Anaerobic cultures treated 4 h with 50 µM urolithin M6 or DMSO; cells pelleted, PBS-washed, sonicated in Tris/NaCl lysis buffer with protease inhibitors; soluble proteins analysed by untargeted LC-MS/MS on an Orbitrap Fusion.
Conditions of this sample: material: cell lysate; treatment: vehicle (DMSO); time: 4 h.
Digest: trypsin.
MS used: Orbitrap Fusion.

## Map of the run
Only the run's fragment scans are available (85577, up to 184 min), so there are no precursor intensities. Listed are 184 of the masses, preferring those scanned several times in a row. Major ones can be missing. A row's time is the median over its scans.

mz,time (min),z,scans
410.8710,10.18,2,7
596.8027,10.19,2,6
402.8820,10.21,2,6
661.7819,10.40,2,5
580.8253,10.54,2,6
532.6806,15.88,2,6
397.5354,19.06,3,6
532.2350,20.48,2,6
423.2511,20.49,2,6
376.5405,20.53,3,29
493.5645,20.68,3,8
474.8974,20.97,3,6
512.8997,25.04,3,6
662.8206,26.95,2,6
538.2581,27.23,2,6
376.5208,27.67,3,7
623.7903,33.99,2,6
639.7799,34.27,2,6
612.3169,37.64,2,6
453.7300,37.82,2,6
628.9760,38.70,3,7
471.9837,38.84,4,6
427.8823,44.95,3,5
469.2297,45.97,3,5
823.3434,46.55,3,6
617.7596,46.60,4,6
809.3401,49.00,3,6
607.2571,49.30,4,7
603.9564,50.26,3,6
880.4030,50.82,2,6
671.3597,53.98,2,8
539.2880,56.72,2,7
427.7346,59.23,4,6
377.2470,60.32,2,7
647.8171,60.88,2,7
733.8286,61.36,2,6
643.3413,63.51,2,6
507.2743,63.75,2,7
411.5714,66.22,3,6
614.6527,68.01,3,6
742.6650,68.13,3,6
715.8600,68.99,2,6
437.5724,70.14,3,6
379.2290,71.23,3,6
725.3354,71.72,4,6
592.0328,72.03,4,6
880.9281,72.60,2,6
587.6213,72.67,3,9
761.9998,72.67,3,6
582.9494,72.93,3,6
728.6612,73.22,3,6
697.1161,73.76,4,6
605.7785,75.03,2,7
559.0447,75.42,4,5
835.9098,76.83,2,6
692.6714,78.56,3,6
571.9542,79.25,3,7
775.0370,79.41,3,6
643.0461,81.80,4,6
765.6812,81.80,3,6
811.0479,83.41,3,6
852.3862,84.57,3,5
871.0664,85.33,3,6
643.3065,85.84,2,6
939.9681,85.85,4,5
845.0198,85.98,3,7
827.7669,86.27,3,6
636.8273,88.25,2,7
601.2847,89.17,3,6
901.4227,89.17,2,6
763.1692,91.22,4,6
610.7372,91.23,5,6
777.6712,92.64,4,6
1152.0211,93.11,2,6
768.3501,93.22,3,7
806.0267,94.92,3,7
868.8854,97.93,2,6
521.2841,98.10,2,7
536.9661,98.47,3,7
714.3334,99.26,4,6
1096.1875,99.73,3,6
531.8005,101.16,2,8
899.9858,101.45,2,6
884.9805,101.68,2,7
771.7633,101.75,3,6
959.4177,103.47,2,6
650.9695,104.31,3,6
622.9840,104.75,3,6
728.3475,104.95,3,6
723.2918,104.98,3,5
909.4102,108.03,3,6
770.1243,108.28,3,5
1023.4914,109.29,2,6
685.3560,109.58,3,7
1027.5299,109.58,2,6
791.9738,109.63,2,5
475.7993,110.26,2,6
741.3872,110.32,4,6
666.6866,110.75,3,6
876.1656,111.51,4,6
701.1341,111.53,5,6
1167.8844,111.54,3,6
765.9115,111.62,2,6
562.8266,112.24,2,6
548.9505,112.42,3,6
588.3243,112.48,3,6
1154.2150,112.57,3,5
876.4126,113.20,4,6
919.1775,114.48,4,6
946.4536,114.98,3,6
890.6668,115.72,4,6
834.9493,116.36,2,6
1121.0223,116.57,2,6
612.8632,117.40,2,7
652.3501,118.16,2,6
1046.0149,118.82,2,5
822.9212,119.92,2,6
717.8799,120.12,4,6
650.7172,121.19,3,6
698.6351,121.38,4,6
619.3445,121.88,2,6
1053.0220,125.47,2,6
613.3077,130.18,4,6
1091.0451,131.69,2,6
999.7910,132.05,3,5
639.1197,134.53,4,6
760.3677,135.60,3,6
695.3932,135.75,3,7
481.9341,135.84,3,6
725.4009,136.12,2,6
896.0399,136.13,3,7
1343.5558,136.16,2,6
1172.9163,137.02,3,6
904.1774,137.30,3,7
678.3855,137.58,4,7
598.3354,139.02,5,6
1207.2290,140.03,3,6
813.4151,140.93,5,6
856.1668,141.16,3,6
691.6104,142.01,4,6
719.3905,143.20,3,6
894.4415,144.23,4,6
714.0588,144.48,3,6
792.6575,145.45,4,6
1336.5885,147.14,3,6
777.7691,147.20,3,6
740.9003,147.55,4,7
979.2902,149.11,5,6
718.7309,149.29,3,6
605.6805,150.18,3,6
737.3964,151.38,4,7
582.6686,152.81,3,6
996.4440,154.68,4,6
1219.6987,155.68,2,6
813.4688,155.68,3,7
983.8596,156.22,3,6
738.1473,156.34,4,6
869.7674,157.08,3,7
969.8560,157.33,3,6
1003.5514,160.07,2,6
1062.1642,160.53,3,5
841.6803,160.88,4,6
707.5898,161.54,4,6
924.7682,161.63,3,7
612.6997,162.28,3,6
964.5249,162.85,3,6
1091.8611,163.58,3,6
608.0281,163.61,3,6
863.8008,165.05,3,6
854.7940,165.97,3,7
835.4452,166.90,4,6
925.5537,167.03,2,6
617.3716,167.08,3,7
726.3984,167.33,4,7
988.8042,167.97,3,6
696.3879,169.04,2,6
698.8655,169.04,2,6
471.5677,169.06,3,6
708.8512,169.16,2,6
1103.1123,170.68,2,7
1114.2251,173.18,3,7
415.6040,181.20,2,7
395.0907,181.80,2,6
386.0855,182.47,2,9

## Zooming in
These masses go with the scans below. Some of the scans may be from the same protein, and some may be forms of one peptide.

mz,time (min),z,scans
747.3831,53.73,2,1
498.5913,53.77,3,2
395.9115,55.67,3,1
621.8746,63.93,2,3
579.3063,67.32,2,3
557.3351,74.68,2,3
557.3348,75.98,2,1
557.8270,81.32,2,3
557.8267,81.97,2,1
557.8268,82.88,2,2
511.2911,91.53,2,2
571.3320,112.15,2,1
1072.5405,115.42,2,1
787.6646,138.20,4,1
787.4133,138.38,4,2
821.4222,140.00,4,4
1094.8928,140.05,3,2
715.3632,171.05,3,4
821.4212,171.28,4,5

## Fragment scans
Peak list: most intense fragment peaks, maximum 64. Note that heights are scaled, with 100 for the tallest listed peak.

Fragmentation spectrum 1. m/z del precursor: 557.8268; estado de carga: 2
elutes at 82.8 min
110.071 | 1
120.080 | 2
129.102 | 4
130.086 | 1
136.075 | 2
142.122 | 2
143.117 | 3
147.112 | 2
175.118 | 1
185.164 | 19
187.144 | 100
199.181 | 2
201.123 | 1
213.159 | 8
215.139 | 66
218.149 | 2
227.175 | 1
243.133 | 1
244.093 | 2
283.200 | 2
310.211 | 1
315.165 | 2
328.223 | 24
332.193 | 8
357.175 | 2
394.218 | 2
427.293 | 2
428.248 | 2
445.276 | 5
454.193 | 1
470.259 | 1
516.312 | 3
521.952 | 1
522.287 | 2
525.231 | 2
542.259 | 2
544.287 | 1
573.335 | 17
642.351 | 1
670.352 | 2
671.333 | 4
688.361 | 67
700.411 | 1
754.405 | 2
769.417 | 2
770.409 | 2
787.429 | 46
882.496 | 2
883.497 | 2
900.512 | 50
Annotation: 129.102 (y1-H2O), 130.086 (y1-NH3), 147.112 (y1), 185.164 (internal-LV-CO), 187.144 (a2), 199.181 (internal-IL-CO), 201.123 (y2-NH3), 213.159 (internal-LV), 215.139 (b2), 218.149 (y2), 227.175 (internal-IL), 244.093 (internal-N(deam)GA), 310.211 (b3-H2O), 315.165 (y3-NH3), 328.223 (b3), 332.193 (y3), 357.175 (internal-N(deam)GAL), 394.218 (y8(2+)), 427.293 (b4), 428.248 (y4-NH3), 445.276 (y4), 516.312 (y5), 573.335 (y6), 671.333 (y7-NH3), 688.361 (y7), 770.409 (y8-NH3), 787.429 (y8), 900.512 (y9)
Top hit: TILVN(deam)GALNAK
Reliability: 99%
Protein: Aldehyde-alcohol dehydrogenase (adhE, A0ABV1D561, Enterocloster hominis)

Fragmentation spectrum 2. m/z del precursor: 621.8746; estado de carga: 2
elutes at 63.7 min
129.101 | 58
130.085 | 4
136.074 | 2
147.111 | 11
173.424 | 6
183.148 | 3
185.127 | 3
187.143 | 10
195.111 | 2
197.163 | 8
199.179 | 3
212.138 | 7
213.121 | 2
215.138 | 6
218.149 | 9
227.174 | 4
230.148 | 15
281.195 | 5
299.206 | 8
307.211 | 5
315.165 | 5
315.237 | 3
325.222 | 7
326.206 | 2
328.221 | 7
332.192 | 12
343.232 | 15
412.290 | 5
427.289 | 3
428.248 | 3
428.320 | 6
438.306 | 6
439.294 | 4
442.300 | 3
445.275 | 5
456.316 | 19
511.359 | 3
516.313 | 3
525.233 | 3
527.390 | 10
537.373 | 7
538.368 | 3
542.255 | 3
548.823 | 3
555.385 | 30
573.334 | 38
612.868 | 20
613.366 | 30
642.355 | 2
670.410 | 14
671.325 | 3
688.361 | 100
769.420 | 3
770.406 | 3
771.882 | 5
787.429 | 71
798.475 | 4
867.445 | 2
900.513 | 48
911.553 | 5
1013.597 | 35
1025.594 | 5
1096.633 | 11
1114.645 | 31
Against scan 1, this peptide measures about 128.10 Da heavier. The peaks in common include scan 1's y2, y3, y4, y5, y6, y7, y8 and y9. Moved by the same mass: that scan's b2 to 343.232 (b3 here), b3 to 456.316 (b4 here), b4 to 555.385 (b5 here).
Annotation: 129.101 (y1-H2O), 130.085 (y1-NH3), 147.111 (y1), 185.127 (internal-AL), 187.143 (internal-TI-CO), 199.179 (internal-IL-CO), 212.138 (b2-H2O), 213.121 (b2-NH3), 215.138 (internal-TI), 218.149 (y2), 227.174 (internal-IL), 230.148 (b2), 315.165 (y3-NH3), 315.237 (a3), 325.222 (b3-H2O), 326.206 (b3-NH3), 328.221 (internal-TIL), 332.192 (y3), 343.232 (b3), 427.289 (internal-TILV), 428.248 (y4-NH3), 428.320 (a4), 438.306 (b4-H2O), 439.294 (b4-NH3), 445.275 (y4), 456.316 (b4), 516.313 (y5), 527.390 (a5), 537.373 (b5-H2O), 548.823 (b11(2+)), 555.385 (b5), 573.334 (y6), 612.868 (precursor-H2O(2+)), 613.366 (precursor-NH3(2+)), 670.410 (b6), 688.361 (y7), 770.406 (y8-NH3), 787.429 (y8), 798.475 (b8), 900.513 (y9), 911.553 (b9), 1013.597 (y10), 1025.594 (b10), 1096.633 (b11), 1114.645 (y11)
Top hit: KTILVN(deam)GALNAK
Reliability: 99%
Protein: Aldehyde-alcohol dehydrogenase (adhE, A0ABV1D561, Enterocloster hominis)

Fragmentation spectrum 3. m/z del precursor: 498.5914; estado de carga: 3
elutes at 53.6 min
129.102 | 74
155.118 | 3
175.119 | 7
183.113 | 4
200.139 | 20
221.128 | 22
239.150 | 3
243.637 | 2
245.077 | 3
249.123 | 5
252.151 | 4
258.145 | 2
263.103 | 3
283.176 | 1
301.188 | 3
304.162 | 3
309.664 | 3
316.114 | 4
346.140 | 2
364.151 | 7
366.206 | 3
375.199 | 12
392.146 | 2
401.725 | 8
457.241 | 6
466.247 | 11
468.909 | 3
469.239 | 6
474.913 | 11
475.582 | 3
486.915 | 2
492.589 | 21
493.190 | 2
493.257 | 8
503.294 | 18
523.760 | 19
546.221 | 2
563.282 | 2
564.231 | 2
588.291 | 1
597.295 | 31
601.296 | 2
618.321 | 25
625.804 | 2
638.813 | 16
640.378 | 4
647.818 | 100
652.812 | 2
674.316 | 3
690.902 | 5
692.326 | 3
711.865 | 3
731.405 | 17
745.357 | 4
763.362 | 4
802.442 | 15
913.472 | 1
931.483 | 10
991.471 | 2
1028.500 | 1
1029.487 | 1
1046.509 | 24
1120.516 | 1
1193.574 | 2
Annotation: 175.119 (y1), 183.113 (b2-NH3), 200.139 (b2), 221.128 (internal-TF-CO), 243.637 (y4-NH3(2+)), 245.077 (internal-DE), 249.123 (internal-TF), 252.151 (y4(2+)), 263.103 (internal-FD), 283.176 (b3-H2O), 301.188 (b3), 304.162 (y2), 309.664 (y5(2+)), 316.114 (internal-DEA), 346.140 (internal-TFD-H2O), 364.151 (internal-TFD), 366.206 (y6(2+)), 375.199 (y3), 392.146 (internal-FDE), 401.725 (y7(2+)), 457.241 (y8-H2O(2+)), 466.247 (y8(2+)), 474.913 (y12(3+)), 492.589 (precursor-H2O(3+)), 493.190 (internal-TFDE), 503.294 (y4), 523.760 (y9(2+)), 563.282 (b5), 588.291 (y10-H2O(2+)), 597.295 (y10(2+)), 601.296 (y5-NH3), 618.321 (y5), 638.813 (y11-H2O(2+)), 647.818 (y11(2+)), 674.316 (b6-H2O), 692.326 (b6), 711.865 (y12(2+)), 731.405 (y6), 745.357 (b7-H2O), 763.362 (b7), 802.442 (y7), 913.472 (y8-H2O), 931.483 (y8), 991.471 (b9), 1028.500 (y9-H2O), 1029.487 (y9-NH3), 1046.509 (y9), 1193.574 (y10)
Top hit: AKTFDEALDKAER
Reliability: 99%
Protein: Aldehyde-alcohol dehydrogenase (adhE, A0ABV1D561, Enterocloster hominis)

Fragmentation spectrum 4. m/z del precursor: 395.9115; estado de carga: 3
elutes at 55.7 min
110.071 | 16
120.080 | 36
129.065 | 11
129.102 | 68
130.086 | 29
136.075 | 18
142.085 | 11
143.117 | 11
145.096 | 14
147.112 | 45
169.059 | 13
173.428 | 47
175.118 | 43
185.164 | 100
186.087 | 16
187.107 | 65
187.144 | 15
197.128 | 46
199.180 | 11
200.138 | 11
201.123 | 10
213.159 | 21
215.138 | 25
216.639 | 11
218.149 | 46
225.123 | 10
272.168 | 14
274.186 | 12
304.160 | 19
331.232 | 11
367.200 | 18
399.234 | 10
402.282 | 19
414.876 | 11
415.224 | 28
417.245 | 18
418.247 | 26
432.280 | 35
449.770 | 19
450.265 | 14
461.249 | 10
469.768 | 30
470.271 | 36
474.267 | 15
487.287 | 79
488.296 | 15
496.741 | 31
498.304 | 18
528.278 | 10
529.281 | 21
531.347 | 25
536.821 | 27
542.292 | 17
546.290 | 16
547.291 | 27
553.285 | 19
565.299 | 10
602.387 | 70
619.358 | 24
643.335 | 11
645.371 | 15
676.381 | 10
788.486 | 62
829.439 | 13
Annotation: 129.102 (y1-H2O), 130.086 (y1-NH3), 147.112 (y1), 185.164 (a2), 200.138 (y2-H2O), 201.123 (y2-NH3), 213.159 (b2), 218.149 (y2), 331.232 (y3), 432.280 (y4), 449.770 (y8-H2O(2+)), 450.265 (y8-NH3(2+)), 487.287 (y9(2+)), 531.347 (y5), 536.821 (y10(2+)), 602.387 (y6), 788.486 (y7)
Top hit: IVGQK(cm)AVTIAK
Reliability: 75%
Protein: Aldehyde-alcohol dehydrogenase (adhE, A0ABV1D561, Enterocloster hominis), if the peptide is right

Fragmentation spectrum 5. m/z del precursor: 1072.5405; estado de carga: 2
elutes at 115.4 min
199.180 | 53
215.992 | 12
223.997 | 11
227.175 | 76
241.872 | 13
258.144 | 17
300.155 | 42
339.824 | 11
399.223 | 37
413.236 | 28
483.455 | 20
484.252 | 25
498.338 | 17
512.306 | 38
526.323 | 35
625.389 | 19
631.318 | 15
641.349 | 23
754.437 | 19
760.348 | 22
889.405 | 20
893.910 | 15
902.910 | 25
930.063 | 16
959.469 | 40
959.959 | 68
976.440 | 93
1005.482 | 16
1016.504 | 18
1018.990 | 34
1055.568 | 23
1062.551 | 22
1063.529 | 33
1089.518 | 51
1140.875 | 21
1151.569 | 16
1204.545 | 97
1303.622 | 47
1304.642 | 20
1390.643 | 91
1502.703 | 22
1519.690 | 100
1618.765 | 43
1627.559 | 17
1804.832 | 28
Annotation: 199.180 (a2), 227.175 (b2), 258.144 (y2-H2O), 300.155 (internal-IGE), 399.223 (internal-IGEV), 484.252 (y4), 526.323 (b5), 625.389 (b6), 631.318 (y5), 754.437 (b7), 760.348 (y6), 889.405 (y7), 893.910 (y16-H2O(2+)), 902.910 (y16(2+)), 959.469 (y17(2+)), 976.440 (y8), 1055.568 (b10), 1063.529 (precursor-H2O(2+)), 1089.518 (y9), 1204.545 (y10), 1303.622 (y11), 1390.643 (y12), 1519.690 (y13), 1618.765 (y14), 1804.832 (y16)
Top hit: ILIGEVESVDISEEFAHEK
Reliability: 99%
Protein: Aldehyde-alcohol dehydrogenase (adhE, A0ABV1D561, Enterocloster hominis)

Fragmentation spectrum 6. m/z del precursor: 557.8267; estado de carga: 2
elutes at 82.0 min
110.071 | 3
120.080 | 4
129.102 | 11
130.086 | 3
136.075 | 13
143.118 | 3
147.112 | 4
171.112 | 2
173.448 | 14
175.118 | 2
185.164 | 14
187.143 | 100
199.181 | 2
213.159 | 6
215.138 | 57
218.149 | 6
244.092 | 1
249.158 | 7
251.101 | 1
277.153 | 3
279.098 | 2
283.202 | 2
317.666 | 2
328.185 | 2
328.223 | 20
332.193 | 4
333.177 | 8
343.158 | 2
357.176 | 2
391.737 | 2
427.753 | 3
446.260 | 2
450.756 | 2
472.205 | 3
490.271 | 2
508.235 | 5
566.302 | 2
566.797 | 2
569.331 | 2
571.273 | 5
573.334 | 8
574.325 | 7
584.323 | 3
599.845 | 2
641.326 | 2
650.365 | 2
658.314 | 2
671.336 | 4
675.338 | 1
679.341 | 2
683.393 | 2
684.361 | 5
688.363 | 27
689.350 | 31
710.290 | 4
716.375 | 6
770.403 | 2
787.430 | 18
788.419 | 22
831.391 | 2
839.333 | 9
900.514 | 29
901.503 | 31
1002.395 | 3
Same precursor as scan 1. A modification may sit on another residue here, which would move the fragments between the two sites. The peaks in common include scan 1's b2, b3, y1, y2, y7, y8 and y9.
Annotation: 129.102 (y1-H2O), 130.086 (y1-NH3), 147.112 (y1), 185.164 (internal-LV-CO), 187.143 (a2), 213.159 (internal-LV), 215.138 (b2), 218.149 (y2), 328.223 (b3), 333.177 (y3), 357.176 (internal-GALN(deam)), 446.260 (y4), 450.756 (y9(2+)), 574.325 (y6), 671.336 (y7-NH3), 688.363 (y7), 770.403 (y8-NH3), 787.430 (y8), 900.514 (y9)
Top hit: TILVNGALN(deam)AK
Reliability: 80%
Also possible: TILVN(deam)GALNAK - 15%
Too few site-determining ions to place the modification firmly.
Protein: Aldehyde-alcohol dehydrogenase (adhE, A0ABV1D561, Enterocloster hominis)

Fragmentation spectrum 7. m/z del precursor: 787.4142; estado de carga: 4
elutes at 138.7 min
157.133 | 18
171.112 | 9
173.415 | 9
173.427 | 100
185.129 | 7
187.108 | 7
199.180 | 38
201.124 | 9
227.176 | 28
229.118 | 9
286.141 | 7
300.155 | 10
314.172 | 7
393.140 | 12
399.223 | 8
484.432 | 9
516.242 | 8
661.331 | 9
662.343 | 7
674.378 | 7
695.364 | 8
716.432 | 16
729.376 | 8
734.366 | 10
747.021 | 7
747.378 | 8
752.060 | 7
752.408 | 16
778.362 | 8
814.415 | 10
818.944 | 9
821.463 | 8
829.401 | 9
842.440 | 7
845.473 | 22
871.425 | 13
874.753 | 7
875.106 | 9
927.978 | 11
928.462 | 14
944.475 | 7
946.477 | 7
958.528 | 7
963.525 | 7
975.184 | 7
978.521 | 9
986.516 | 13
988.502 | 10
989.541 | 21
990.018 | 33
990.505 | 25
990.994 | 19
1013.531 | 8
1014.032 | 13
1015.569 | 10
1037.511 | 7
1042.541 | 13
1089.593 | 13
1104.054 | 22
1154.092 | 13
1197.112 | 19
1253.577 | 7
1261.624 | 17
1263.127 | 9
Annotation: 199.180 (a2), 227.176 (b2), 286.141 (internal-GEV), 300.155 (internal-IGE), 399.223 (internal-IGEV), 821.463 (y7), 946.477 (y16(2+)), 990.018 (y17(2+)), 1104.054 (y19(2+)), 1197.112 (y21(2+)), 1261.624 (y22(2+))
Top hit: ILIGEVESVDISEEFAHEKLSPVLAMYK
Reliability: 80%
Protein: Aldehyde-alcohol dehydrogenase (adhE, A0ABV1D561, Enterocloster hominis), if the peptide is right

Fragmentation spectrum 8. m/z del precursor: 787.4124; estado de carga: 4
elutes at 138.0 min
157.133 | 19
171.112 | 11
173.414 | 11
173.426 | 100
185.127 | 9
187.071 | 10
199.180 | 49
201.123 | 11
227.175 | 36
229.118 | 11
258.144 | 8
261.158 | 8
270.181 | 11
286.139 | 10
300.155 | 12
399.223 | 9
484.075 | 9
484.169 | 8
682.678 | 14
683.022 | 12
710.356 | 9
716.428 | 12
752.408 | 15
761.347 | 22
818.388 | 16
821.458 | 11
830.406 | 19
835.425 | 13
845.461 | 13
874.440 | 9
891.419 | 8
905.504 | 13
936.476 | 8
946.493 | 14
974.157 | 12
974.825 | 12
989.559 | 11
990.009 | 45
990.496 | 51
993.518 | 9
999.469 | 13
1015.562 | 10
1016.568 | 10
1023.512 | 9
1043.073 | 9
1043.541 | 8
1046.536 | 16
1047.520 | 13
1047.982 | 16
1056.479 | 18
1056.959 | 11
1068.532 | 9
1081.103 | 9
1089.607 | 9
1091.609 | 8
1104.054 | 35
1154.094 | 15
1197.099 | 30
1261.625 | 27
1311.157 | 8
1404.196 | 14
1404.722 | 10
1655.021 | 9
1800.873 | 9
Annotation: 199.180 (a2), 227.175 (b2), 286.139 (internal-GEV), 300.155 (internal-IGE), 399.223 (internal-IGEV), 821.458 (y7), 874.440 (y23(3+)), 936.476 (y25(3+)), 946.493 (y16(2+)), 974.157 (y26(3+)), 990.009 (y17(2+)), 990.496 (b18-H2O(2+)), 999.469 (b18(2+)), 1046.536 (y18(2+)), 1104.054 (y19(2+)), 1197.099 (y21(2+)), 1261.625 (y22(2+)), 1311.157 (y23(2+)), 1404.196 (y25(2+))
Top hit: ILIGEVESVDISEEFAHEKLSPVLAMYK
Reliability: 90%
Protein: Aldehyde-alcohol dehydrogenase (adhE, A0ABV1D561, Enterocloster hominis)

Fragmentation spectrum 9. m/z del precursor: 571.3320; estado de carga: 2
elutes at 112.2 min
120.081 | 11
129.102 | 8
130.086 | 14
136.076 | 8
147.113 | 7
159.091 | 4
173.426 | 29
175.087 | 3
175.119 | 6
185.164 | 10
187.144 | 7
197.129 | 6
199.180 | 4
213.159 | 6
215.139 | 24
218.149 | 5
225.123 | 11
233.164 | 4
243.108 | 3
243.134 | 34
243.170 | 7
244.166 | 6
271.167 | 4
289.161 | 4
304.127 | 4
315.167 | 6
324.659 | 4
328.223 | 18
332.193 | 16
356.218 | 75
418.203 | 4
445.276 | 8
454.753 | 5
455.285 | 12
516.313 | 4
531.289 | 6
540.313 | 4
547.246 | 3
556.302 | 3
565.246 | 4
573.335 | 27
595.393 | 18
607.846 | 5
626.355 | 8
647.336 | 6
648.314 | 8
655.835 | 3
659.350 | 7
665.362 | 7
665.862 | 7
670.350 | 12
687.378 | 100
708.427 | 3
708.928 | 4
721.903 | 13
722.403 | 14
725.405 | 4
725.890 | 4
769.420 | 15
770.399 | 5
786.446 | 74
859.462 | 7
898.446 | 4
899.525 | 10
Compared with scan 1, this peptide measures about 27.01 Da heavier. Shared peaks include that scan's y1, y2, y3, y4, y5 and y6.
Annotation: 129.102 (y1-H2O), 130.086 (y1-NH3), 147.113 (y1), 185.164 (internal-LV-CO), 213.159 (internal-LV), 215.139 (a2), 218.149 (y2), 225.123 (b2-H2O), 243.108 (internal-NGA), 243.134 (b2), 315.167 (y3-NH3), 328.223 (a3), 332.193 (y3), 356.218 (b3), 445.276 (y4), 455.285 (b4), 516.313 (y5), 556.302 (y6-NH3), 573.335 (y6), 626.355 (b6), 670.350 (y7-NH3), 687.378 (y7), 769.420 (y8-NH3), 786.446 (y8), 899.525 (y9)
Top hit: (fo)-TILVNGALNAK
Reliability: 90%
Protein: Aldehyde-alcohol dehydrogenase (adhE, A0ABV1D561, Enterocloster hominis)

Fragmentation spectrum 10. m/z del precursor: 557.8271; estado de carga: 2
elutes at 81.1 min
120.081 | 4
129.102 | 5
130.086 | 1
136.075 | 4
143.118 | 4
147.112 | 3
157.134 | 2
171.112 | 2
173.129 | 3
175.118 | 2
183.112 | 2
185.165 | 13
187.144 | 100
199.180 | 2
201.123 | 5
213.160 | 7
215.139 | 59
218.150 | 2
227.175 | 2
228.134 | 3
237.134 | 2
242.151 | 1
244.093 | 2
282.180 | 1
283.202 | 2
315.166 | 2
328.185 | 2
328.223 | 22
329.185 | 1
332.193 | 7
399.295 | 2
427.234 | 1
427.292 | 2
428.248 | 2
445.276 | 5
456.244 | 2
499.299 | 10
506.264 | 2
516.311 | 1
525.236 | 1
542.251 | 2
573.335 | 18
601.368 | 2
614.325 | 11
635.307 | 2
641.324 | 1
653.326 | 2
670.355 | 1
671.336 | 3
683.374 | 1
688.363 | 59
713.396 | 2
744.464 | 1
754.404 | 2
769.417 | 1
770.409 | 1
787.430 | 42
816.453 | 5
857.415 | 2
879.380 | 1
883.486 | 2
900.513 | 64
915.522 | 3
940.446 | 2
The same precursor as scan 1, but 2 min earlier. The peaks in common include that scan's y2, y3, y4, y5, y6, y7, y8 and y9.
Annotation: 129.102 (y1-H2O), 130.086 (y1-NH3), 147.112 (y1), 185.165 (internal-LV-CO), 187.144 (a2), 199.180 (internal-IL-CO), 201.123 (y2-NH3), 213.160 (internal-LV), 215.139 (b2), 218.150 (y2), 227.175 (internal-IL), 228.134 (internal-LN), 242.151 (internal-GAL), 244.093 (internal-N(deam)GA), 315.166 (y3-NH3), 328.185 (internal-LVN(deam)), 328.223 (b3), 332.193 (y3), 399.295 (a4), 427.292 (b4), 428.248 (y4-NH3), 445.276 (y4), 516.311 (y5), 573.335 (y6), 671.336 (y7-NH3), 688.363 (y7), 770.409 (y8-NH3), 787.430 (y8), 883.486 (y9-NH3), 900.513 (y9)
Top hit: TILVN(deam)GALNAK
Reliability: 99%
Protein: Aldehyde-alcohol dehydrogenase (adhE, A0ABV1D561, Enterocloster hominis)

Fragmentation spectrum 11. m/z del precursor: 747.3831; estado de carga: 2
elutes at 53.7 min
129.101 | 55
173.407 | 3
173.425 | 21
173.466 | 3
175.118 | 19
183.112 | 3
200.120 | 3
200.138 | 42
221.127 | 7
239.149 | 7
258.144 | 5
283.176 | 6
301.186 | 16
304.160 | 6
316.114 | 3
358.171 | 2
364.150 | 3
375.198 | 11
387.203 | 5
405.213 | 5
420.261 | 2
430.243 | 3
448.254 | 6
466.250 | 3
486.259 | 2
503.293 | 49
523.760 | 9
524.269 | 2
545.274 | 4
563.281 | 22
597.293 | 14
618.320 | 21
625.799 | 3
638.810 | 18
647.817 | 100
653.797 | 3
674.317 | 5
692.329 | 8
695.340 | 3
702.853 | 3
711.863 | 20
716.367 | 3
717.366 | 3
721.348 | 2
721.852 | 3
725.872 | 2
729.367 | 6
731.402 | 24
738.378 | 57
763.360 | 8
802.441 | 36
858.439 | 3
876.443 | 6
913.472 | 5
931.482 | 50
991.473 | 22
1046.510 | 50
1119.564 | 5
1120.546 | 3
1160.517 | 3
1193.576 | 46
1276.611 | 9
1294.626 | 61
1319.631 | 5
Same neutral mass as scan 3, in a different charge state and at about the same time. Shared peaks include that scan's y8, y8(2+), y9, y9(2+), y10, y10(2+), y11(2+) and y12(2+).
Annotation: 175.118 (y1), 183.112 (b2-NH3), 200.138 (b2), 283.176 (b3-H2O), 301.186 (b3), 304.160 (y2), 316.114 (internal-DEA), 358.171 (y3-NH3), 364.150 (internal-TFD), 375.198 (y3), 420.261 (a4), 430.243 (b4-H2O), 448.254 (b4), 466.250 (y8(2+)), 503.293 (y4), 523.760 (y9(2+)), 545.274 (b5-H2O), 563.281 (b5), 597.293 (y10(2+)), 618.320 (y5), 638.810 (y11-H2O(2+)), 647.817 (y11(2+)), 674.317 (b6-H2O), 692.329 (b6), 702.853 (y12-H2O(2+)), 711.863 (y12(2+)), 731.402 (y6), 738.378 (precursor-H2O(2+)), 763.360 (b7), 802.441 (y7), 858.439 (b8-H2O), 876.443 (b8), 913.472 (y8-H2O), 931.482 (y8), 991.473 (b9), 1046.510 (y9), 1119.564 (b10), 1193.576 (y10), 1276.611 (y11-H2O), 1294.626 (y11), 1319.631 (b12)
Top hit: AKTFDEALDKAER
Reliability: 99%
Protein: Aldehyde-alcohol dehydrogenase (adhE, A0ABV1D561, Enterocloster hominis)

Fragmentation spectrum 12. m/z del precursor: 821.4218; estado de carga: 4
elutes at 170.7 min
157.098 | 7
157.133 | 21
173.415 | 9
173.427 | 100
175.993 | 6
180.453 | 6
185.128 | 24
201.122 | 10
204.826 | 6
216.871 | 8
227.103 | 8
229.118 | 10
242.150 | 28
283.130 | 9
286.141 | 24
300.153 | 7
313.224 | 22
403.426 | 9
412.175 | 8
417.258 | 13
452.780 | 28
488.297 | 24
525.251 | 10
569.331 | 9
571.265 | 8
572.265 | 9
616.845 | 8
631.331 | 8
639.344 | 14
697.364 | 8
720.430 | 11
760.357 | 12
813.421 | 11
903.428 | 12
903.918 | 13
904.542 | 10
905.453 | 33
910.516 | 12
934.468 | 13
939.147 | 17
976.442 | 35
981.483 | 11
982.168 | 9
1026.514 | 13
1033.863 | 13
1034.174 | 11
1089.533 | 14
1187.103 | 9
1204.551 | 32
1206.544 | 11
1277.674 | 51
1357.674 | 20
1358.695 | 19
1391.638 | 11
Against scan 5, this peptide measures about 1138.59 Da heavier. Shared peaks include scan 5's y5, y6, y8, y9 and y10.
Annotation: 157.133 (a2), 185.128 (b2), 242.150 (b3), 286.141 (internal-GVE), 569.331 (b6), 631.331 (y5), 760.357 (y6), 905.453 (y24(3+)), 976.442 (y8), 981.483 (y26(3+)), 1089.533 (y9), 1187.103 (y21(2+)), 1204.551 (y10), 1357.674 (y24(2+))
Top hit: LAGVEVPEDTKILIGEVESVDISEEFAHEK
Reliability: 90%
Protein: Aldehyde-alcohol dehydrogenase (adhE, A0ABV1D561, Enterocloster hominis)

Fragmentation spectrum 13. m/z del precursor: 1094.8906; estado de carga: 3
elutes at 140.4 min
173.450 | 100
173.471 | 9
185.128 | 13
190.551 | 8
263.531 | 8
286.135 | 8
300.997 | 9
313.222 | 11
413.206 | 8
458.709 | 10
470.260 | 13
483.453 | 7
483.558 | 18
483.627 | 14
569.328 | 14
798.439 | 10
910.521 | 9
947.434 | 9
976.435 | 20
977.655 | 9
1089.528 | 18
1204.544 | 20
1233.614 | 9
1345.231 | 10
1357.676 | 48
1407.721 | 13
The same neutral mass as scan 12, in a different charge state, but 30 min earlier. The peaks in common include scan 12's b2, b6, y8, y9, y10 and y24(2+).
Annotation: 185.128 (b2), 470.260 (b5), 569.328 (b6), 976.435 (y8), 1089.528 (y9), 1204.544 (y10), 1357.676 (y24(2+))
Top hit: LAGVEVPEDTKILIGEVESVDISEEFAHEK
Reliability: 60%
Protein: Aldehyde-alcohol dehydrogenase (adhE, A0ABV1D561, Enterocloster hominis), if the peptide is right

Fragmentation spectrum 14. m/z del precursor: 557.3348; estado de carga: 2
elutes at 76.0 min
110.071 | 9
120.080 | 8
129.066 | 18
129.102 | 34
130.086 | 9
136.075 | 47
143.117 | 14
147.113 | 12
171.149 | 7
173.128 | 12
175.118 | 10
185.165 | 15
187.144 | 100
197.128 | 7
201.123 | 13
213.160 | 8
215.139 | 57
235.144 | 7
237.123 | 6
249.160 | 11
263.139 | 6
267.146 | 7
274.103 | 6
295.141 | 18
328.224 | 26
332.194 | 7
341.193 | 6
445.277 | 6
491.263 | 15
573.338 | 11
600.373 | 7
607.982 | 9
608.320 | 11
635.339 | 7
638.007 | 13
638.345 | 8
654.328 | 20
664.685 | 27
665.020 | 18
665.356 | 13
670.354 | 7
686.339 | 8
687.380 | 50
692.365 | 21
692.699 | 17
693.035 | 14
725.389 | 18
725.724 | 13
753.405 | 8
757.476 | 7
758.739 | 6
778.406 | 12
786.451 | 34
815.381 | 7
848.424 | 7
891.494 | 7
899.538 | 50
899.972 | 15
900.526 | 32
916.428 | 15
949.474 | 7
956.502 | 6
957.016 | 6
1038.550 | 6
Against scan 1, this peptide measures about 0.98 Da lighter. Shared peaks include that scan's b2, b3, y1, y3, y4 and y6. Moved by the same mass: that scan's y7 to 687.380, y8 to 786.451, y9 to 899.538.
Annotation: 129.102 (y1-H2O), 130.086 (y1-NH3), 147.113 (y1), 187.144 (a2), 197.128 (b2-H2O), 201.123 (y2-NH3), 215.139 (b2), 328.224 (b3), 332.194 (y3), 445.277 (y4), 573.338 (y6), 670.354 (y7-NH3), 687.380 (y7), 786.451 (y8), 899.538 (y9)
Top hit: TILVNGALNAK
Reliability: 99%
Protein: Aldehyde-alcohol dehydrogenase (adhE, A0ABV1D561, Enterocloster hominis)

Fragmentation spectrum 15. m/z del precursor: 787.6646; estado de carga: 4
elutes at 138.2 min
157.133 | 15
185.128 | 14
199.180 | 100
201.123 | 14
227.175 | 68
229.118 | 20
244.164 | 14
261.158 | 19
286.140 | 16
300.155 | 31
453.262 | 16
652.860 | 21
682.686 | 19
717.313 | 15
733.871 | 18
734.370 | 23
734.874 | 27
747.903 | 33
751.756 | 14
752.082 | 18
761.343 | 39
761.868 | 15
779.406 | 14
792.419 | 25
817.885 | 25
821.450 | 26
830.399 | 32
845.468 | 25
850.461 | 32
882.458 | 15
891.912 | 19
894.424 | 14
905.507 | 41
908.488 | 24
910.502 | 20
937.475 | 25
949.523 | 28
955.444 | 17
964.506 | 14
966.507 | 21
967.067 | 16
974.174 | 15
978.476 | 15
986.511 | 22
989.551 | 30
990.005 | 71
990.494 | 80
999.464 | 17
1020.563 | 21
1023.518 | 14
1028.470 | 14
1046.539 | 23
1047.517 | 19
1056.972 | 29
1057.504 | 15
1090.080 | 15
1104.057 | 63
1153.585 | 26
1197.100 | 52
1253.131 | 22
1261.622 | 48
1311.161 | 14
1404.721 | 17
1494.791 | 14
Annotation: 199.180 (a2), 227.175 (b2), 286.140 (internal-GEV), 300.155 (internal-IGE), 821.450 (y7), 908.488 (y8), 937.475 (y16-H2O(2+)), 990.005 (y17(2+)), 990.494 (b18-H2O(2+)), 1046.539 (y18(2+)), 1104.057 (y19(2+)), 1153.585 (y20(2+)), 1197.100 (y21(2+)), 1253.131 (b23-NH3(2+)), 1261.622 (y22(2+)), 1311.161 (y23(2+))
Top hit: ILIGEVESVDISEEFAHEKLSPVLAMYK with an M+1 precursor
Reliability: 90%
Protein: Aldehyde-alcohol dehydrogenase (adhE, A0ABV1D561, Enterocloster hominis)

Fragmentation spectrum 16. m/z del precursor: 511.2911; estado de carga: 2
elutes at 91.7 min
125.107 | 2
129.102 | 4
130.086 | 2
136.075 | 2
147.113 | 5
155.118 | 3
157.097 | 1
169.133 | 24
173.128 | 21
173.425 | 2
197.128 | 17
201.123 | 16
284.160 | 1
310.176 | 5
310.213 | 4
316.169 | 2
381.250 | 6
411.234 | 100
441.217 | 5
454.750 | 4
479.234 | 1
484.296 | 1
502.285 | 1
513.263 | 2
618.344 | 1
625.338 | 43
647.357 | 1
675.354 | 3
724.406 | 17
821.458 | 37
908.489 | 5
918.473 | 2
Annotation: 129.102 (y1-H2O), 130.086 (y1-NH3), 136.075 (immonium Y), 147.113 (y1), 169.133 (internal-PV-CO), 173.128 (a2), 197.128 (internal-PV), 201.123 (b2), 284.160 (internal-SPV), 310.176 (y2), 310.213 (internal-PVL), 316.169 (internal-LAM), 381.250 (internal-PVLA), 411.234 (y7(2+)), 441.217 (y3), 454.750 (y8(2+)), 479.234 (internal-LAMY), 502.285 (precursor-H2O(2+)), 625.338 (y5), 675.354 (internal-PVLAMY), 724.406 (y6), 821.458 (y7), 908.489 (y8)
Top hit: LSPVLAMYK
Reliability: 99%
Protein: Aldehyde-alcohol dehydrogenase (adhE, A0ABV1D561, Enterocloster hominis)

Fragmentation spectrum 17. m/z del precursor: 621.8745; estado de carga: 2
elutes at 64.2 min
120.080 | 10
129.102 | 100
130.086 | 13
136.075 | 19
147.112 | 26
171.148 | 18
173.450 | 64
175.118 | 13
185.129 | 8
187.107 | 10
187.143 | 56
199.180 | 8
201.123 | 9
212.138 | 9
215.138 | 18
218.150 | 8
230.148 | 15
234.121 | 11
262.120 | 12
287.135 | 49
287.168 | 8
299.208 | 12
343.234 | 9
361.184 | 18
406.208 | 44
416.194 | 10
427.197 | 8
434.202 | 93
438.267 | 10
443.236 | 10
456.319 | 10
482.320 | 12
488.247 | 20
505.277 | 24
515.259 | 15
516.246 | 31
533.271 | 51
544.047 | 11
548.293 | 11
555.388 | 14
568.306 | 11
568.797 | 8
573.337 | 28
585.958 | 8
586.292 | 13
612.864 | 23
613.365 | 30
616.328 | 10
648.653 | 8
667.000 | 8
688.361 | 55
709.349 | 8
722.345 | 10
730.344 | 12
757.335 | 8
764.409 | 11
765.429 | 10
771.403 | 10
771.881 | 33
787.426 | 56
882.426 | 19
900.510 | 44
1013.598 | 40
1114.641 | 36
The same precursor as scan 2 and at about the same time. Recurring here: scan 2's y1, y2, y6, y7, y8, y9, y10 and y11.
Annotation: 129.102 (y1-H2O), 130.086 (y1-NH3), 147.112 (y1), 201.123 (y2-NH3), 212.138 (b2-H2O), 218.150 (y2), 230.148 (b2), 287.168 (y6(2+)), 343.234 (b3), 456.319 (b4), 555.388 (b5), 573.337 (y6), 612.864 (precursor-H2O(2+)), 613.365 (precursor-NH3(2+)), 688.361 (y7), 787.426 (y8), 900.510 (y9), 1013.598 (y10), 1114.641 (y11)
Top hit: KTILVN(deam)GALNAK
Reliability: 98%
Protein: Aldehyde-alcohol dehydrogenase (adhE, A0ABV1D561, Enterocloster hominis)

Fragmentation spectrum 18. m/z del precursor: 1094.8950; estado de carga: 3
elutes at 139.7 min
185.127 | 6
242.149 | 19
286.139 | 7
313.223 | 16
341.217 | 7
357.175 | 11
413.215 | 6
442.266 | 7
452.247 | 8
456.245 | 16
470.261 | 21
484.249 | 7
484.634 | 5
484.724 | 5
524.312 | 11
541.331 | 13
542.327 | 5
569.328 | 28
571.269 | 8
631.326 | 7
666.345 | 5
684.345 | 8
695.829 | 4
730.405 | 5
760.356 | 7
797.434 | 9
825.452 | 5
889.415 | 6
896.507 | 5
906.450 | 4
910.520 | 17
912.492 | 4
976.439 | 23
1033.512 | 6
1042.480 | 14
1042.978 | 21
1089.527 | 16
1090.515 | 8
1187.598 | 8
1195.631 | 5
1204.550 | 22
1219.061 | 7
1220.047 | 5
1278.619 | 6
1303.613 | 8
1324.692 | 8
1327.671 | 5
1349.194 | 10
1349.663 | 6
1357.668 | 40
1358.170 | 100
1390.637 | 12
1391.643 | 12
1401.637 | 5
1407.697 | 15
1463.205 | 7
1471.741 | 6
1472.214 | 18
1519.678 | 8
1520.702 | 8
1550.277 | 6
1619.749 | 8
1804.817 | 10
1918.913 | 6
Same neutral mass as scan 12, at another charge, but 31 min earlier. Recurring here: that scan's b3, b6, y5, y6, y8, y9, y10 and y24(2+).
Annotation: 185.127 (b2), 242.149 (b3), 286.139 (internal-GVE), 313.223 (a4), 341.217 (b4), 357.175 (internal-AGVE), 413.215 (y3), 442.266 (a5), 452.247 (b5-H2O), 470.261 (b5), 484.249 (y4), 541.331 (a6), 569.328 (b6), 571.269 (internal-PEDTK), 631.326 (y5), 695.829 (y12(2+)), 760.356 (y6), 889.415 (y7), 976.439 (y8), 1033.512 (y28(3+)), 1089.527 (y9), 1204.550 (y10), 1303.613 (y11), 1357.668 (y24(2+)), 1358.170 (y24(2+)+i), 1390.637 (y12), 1391.643 (y12+i), 1463.205 (y26-NH3(2+)), 1471.741 (y26(2+)), 1519.678 (y13), 1804.817 (y16)
Top hit: LAGVEVPEDTKILIGEVESVDISEEFAHEK
Reliability: 99%
Protein: Aldehyde-alcohol dehydrogenase (adhE, A0ABV1D561, Enterocloster hominis)

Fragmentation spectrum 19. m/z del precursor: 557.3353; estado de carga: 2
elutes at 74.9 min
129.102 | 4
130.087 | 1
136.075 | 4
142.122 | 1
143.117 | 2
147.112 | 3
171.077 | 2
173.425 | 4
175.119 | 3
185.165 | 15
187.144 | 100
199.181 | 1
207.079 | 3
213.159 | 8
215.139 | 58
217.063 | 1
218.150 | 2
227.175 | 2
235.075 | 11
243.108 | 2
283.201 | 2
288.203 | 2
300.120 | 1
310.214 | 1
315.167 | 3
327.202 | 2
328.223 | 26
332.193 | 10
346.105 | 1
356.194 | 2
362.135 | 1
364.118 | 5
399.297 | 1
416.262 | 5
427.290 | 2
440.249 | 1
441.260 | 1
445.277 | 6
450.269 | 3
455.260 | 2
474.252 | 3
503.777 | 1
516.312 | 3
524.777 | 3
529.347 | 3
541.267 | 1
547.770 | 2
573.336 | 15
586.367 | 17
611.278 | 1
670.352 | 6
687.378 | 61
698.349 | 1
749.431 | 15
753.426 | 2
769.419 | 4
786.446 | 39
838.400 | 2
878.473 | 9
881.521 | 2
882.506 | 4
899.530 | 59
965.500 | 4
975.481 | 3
The same precursor as scan 14. Recurring here: scan 14's b3, y1, y3, y4, y6, y7, y8 and y9.
Annotation: 129.102 (y1-H2O), 130.087 (y1-NH3), 147.112 (y1), 185.165 (internal-LV-CO), 187.144 (a2), 199.181 (internal-IL-CO), 213.159 (internal-LV), 215.139 (b2), 218.150 (y2), 227.175 (internal-IL), 243.108 (internal-NGA), 310.214 (b3-H2O), 315.167 (y3-NH3), 327.202 (internal-LVN), 328.223 (b3), 332.193 (y3), 356.194 (internal-NGAL), 399.297 (a4), 427.290 (b4), 445.277 (y4), 450.269 (y9(2+)), 516.312 (y5), 573.336 (y6), 670.352 (y7-NH3), 687.378 (y7), 769.419 (y8-NH3), 786.446 (y8), 882.506 (y9-NH3), 899.530 (y9)
Top hit: TILVNGALNAK
Reliability: 99%
Protein: Aldehyde-alcohol dehydrogenase (adhE, A0ABV1D561, Enterocloster hominis)

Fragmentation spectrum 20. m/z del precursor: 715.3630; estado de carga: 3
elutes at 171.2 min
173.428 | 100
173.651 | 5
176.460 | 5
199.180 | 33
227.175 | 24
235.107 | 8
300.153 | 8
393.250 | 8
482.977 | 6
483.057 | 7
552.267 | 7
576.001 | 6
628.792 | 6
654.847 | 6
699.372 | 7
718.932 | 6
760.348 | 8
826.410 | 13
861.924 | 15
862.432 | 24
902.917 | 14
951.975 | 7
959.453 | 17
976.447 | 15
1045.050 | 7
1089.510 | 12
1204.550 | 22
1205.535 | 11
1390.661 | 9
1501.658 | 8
Same neutral mass as scan 5, at another charge, but 56 min later. The peaks in common include scan 5's b2, y6, y8, y9, y10, y12, y16(2+) and y17(2+).
Annotation: 199.180 (a2), 227.175 (b2), 300.153 (internal-IGE), 760.348 (y6), 902.917 (y16(2+)), 959.453 (y17(2+)), 976.447 (y8), 1089.510 (y9), 1204.550 (y10), 1390.661 (y12), 1501.658 (y13-H2O)
Top hit: ILIGEVESVDISEEFAHEK
Reliability: 90%
Protein: Aldehyde-alcohol dehydrogenase (adhE, A0ABV1D561, Enterocloster hominis)

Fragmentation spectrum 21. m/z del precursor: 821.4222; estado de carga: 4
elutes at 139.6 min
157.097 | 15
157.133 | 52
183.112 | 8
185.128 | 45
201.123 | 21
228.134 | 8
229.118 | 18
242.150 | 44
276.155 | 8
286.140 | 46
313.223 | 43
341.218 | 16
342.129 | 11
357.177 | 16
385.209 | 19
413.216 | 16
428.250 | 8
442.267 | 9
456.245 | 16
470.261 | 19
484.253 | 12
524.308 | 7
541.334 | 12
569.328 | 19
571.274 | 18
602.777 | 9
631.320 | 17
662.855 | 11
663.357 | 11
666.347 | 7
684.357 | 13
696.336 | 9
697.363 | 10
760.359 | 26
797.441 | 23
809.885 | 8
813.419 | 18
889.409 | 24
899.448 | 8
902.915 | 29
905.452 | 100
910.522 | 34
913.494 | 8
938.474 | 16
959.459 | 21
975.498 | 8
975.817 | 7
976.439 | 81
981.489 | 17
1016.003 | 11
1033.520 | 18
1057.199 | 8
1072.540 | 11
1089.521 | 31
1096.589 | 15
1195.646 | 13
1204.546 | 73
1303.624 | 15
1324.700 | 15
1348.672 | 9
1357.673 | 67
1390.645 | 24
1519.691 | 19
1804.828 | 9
The same precursor as scan 12, but 31 min earlier. Recurring here: that scan's y5, y6, y8, y9, y10, y24(2+), y24(3+) and y26(3+).
Annotation: 157.097 (internal-GV), 157.133 (a2), 183.112 (internal-IS-H2O), 185.128 (b2), 201.123 (internal-IS), 228.134 (internal-AGV), 229.118 (internal-VE), 242.150 (b3), 276.155 (y2), 286.140 (internal-GVE), 313.223 (a4), 341.218 (b4), 342.129 (internal-PED), 357.177 (internal-AGVE), 385.209 (internal-GVEV), 413.216 (y3), 442.267 (a5), 470.261 (b5), 484.253 (y4), 541.334 (a6), 569.328 (b6), 571.274 (internal-PEDTK), 602.777 (y10(2+)), 631.320 (y5), 684.357 (internal-PEDTKI), 760.359 (y6), 809.885 (y14(2+)), 889.409 (y7), 902.915 (y16(2+)), 905.452 (y24(3+)), 938.474 (y25(3+)), 959.459 (y17(2+)), 976.439 (y8), 981.489 (y26(3+)), 1016.003 (y18(2+)), 1033.520 (y28(3+)), 1057.199 (y29(3+)), 1072.540 (y19(2+)), 1089.521 (y9), 1204.546 (y10), 1303.624 (y11), 1348.672 (y24-H2O(2+)), 1357.673 (y24(2+)), 1390.645 (y12), 1519.691 (y13), 1804.828 (y16)
Top hit: LAGVEVPEDTKILIGEVESVDISEEFAHEK
Reliability: 99%
Protein: Aldehyde-alcohol dehydrogenase (adhE, A0ABV1D561, Enterocloster hominis)

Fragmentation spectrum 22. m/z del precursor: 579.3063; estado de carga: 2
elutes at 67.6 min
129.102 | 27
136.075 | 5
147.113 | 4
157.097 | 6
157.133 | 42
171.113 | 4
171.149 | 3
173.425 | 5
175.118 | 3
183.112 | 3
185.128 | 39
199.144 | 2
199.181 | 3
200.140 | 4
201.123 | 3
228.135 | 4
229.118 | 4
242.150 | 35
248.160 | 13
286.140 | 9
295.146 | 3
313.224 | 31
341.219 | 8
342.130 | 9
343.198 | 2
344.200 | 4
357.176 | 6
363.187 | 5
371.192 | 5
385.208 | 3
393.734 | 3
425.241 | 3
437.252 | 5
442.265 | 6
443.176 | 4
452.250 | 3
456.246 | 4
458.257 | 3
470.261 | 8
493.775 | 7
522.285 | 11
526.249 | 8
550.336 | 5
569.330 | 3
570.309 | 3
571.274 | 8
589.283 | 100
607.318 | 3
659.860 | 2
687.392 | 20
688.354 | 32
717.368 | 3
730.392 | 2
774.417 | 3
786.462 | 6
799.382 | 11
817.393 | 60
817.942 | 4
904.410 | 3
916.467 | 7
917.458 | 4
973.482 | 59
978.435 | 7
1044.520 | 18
Against scan 12, the neutral mass is about 2125.06 Da lighter. The peaks in common include scan 12's b2, b3 and b6. Moved by the same mass, divided by the ion's charge: that scan's y24(2+) to 295.146 (y5(2+) here).
Annotation: 129.102 (y1-H2O), 147.113 (y1), 157.097 (internal-GV), 157.133 (a2), 185.128 (b2), 201.123 (internal-VE-CO), 228.135 (internal-AGV), 229.118 (internal-VE), 242.150 (b3), 248.160 (y2), 286.140 (y5-H2O(2+)), 295.146 (y5(2+)), 313.224 (a4), 341.219 (b4), 342.130 (internal-PED), 357.176 (internal-AGVE), 363.187 (y3), 385.208 (internal-GVEV), 425.241 (internal-VEVP), 442.265 (a5), 443.176 (internal-PEDT), 452.250 (b5-H2O), 470.261 (b5), 569.330 (b6), 571.274 (y5-H2O), 589.283 (y5), 688.354 (y6), 799.382 (y7-H2O), 817.393 (y7), 916.467 (y8), 973.482 (y9), 1044.520 (y10)
Top hit: LAGVEVPEDTK
Reliability: 99%
Protein: Aldehyde-alcohol dehydrogenase (adhE, A0ABV1D561, Enterocloster hominis)
Looks chimeric with: LGAEVHIVYR (2+, m/z 578.83): 171.113 (b2), 175.118 (y1), 371.192 (b4), 437.252 (y3), 550.336 (y4), 607.318 (b6), 687.392 (y5), 786.462 (y6)

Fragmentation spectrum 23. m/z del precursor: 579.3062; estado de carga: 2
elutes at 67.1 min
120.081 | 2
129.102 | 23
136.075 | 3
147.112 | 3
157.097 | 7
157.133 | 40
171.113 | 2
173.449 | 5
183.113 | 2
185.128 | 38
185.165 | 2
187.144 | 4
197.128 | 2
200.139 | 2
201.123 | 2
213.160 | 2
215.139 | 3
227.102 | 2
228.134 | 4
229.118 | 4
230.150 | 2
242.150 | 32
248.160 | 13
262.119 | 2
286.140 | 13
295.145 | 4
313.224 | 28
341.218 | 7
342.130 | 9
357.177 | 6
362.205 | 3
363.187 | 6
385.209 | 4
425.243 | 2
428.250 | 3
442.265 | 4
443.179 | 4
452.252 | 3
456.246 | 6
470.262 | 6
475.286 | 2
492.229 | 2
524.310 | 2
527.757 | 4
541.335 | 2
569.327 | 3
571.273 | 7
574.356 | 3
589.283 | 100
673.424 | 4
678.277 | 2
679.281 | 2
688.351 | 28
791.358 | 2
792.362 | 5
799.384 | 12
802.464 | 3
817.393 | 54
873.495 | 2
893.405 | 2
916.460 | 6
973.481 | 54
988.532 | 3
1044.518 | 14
Same precursor as scan 22 and at about the same time. Shared peaks include scan 22's y3, y5, y5(2+), y6, y7, y8, y9 and y10.
Annotation: 129.102 (y1-H2O), 147.112 (y1), 157.097 (internal-GV), 157.133 (a2), 185.128 (b2), 197.128 (internal-VP), 201.123 (internal-VE-CO), 227.102 (internal-PE), 228.134 (internal-AGV), 229.118 (internal-VE), 230.150 (y2-H2O), 242.150 (b3), 248.160 (y2), 286.140 (y5-H2O(2+)), 295.145 (y5(2+)), 313.224 (a4), 341.218 (b4), 342.130 (internal-PED), 363.187 (y3), 385.209 (internal-GVEV), 442.265 (a5), 443.179 (internal-PEDT), 452.252 (b5-H2O), 470.262 (b5), 492.229 (y4), 541.335 (a6), 569.327 (b6), 571.273 (y5-H2O), 589.283 (y5), 688.351 (y6), 799.384 (y7-H2O), 817.393 (y7), 916.460 (y8), 973.481 (y9), 1044.518 (y10)
Top hit: LAGVEVPEDTK
Reliability: 99%
Protein: Aldehyde-alcohol dehydrogenase (adhE, A0ABV1D561, Enterocloster hominis)
Looks chimeric with: IGDAEVVITNK (2+, m/z 579.82): 171.113 (b2), 357.177 (b4), 362.205 (y3), 475.286 (y4), 574.356 (y5), 673.424 (y6), 802.464 (y7), 988.532 (y9)

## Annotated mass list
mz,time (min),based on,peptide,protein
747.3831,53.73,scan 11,AKTFDEALDKAER,adhE
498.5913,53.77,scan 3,AKTFDEALDKAER,adhE
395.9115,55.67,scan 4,IVGQK(cm)AVTIAK (uncertain),"adhE, if the peptide is right"
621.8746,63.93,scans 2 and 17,KTILVN(deam)GALNAK,adhE
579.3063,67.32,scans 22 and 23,LAGVEVPEDTK,adhE
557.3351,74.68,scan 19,TILVNGALNAK,adhE
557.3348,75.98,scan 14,TILVNGALNAK,adhE
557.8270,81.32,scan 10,TILVN(deam)GALNAK,adhE
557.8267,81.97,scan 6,TILVNGALN(deam)AK (site uncertain),adhE
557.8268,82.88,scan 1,TILVN(deam)GALNAK,adhE
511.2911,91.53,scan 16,LSPVLAMYK,adhE
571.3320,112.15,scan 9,(fo)-TILVNGALNAK,adhE
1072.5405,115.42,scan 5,ILIGEVESVDISEEFAHEK,adhE
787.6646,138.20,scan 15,ILIGEVESVDISEEFAHEKLSPVLAMYK with an M+1 precursor,adhE
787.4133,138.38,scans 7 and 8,ILIGEVESVDISEEFAHEKLSPVLAMYK,adhE
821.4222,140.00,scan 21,LAGVEVPEDTKILIGEVESVDISEEFAHEK,adhE
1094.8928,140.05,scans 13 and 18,LAGVEVPEDTKILIGEVESVDISEEFAHEK,adhE
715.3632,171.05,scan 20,ILIGEVESVDISEEFAHEK,adhE
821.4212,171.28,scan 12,LAGVEVPEDTKILIGEVESVDISEEFAHEK,adhE

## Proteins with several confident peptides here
- Scans 1, 2, 3, 5, 6, 8, 9, 10, 11, 12, 14, 15, 16, 17, 18, 19, 20, 21, 22 and 23: 8 peptides of Aldehyde-alcohol dehydrogenase (adhE, A0ABV1D561, Enterocloster hominis). These scans cover residues 292-303 and 315-366 of its 870 residues. Scans 4, 7 and 13 may belong here too.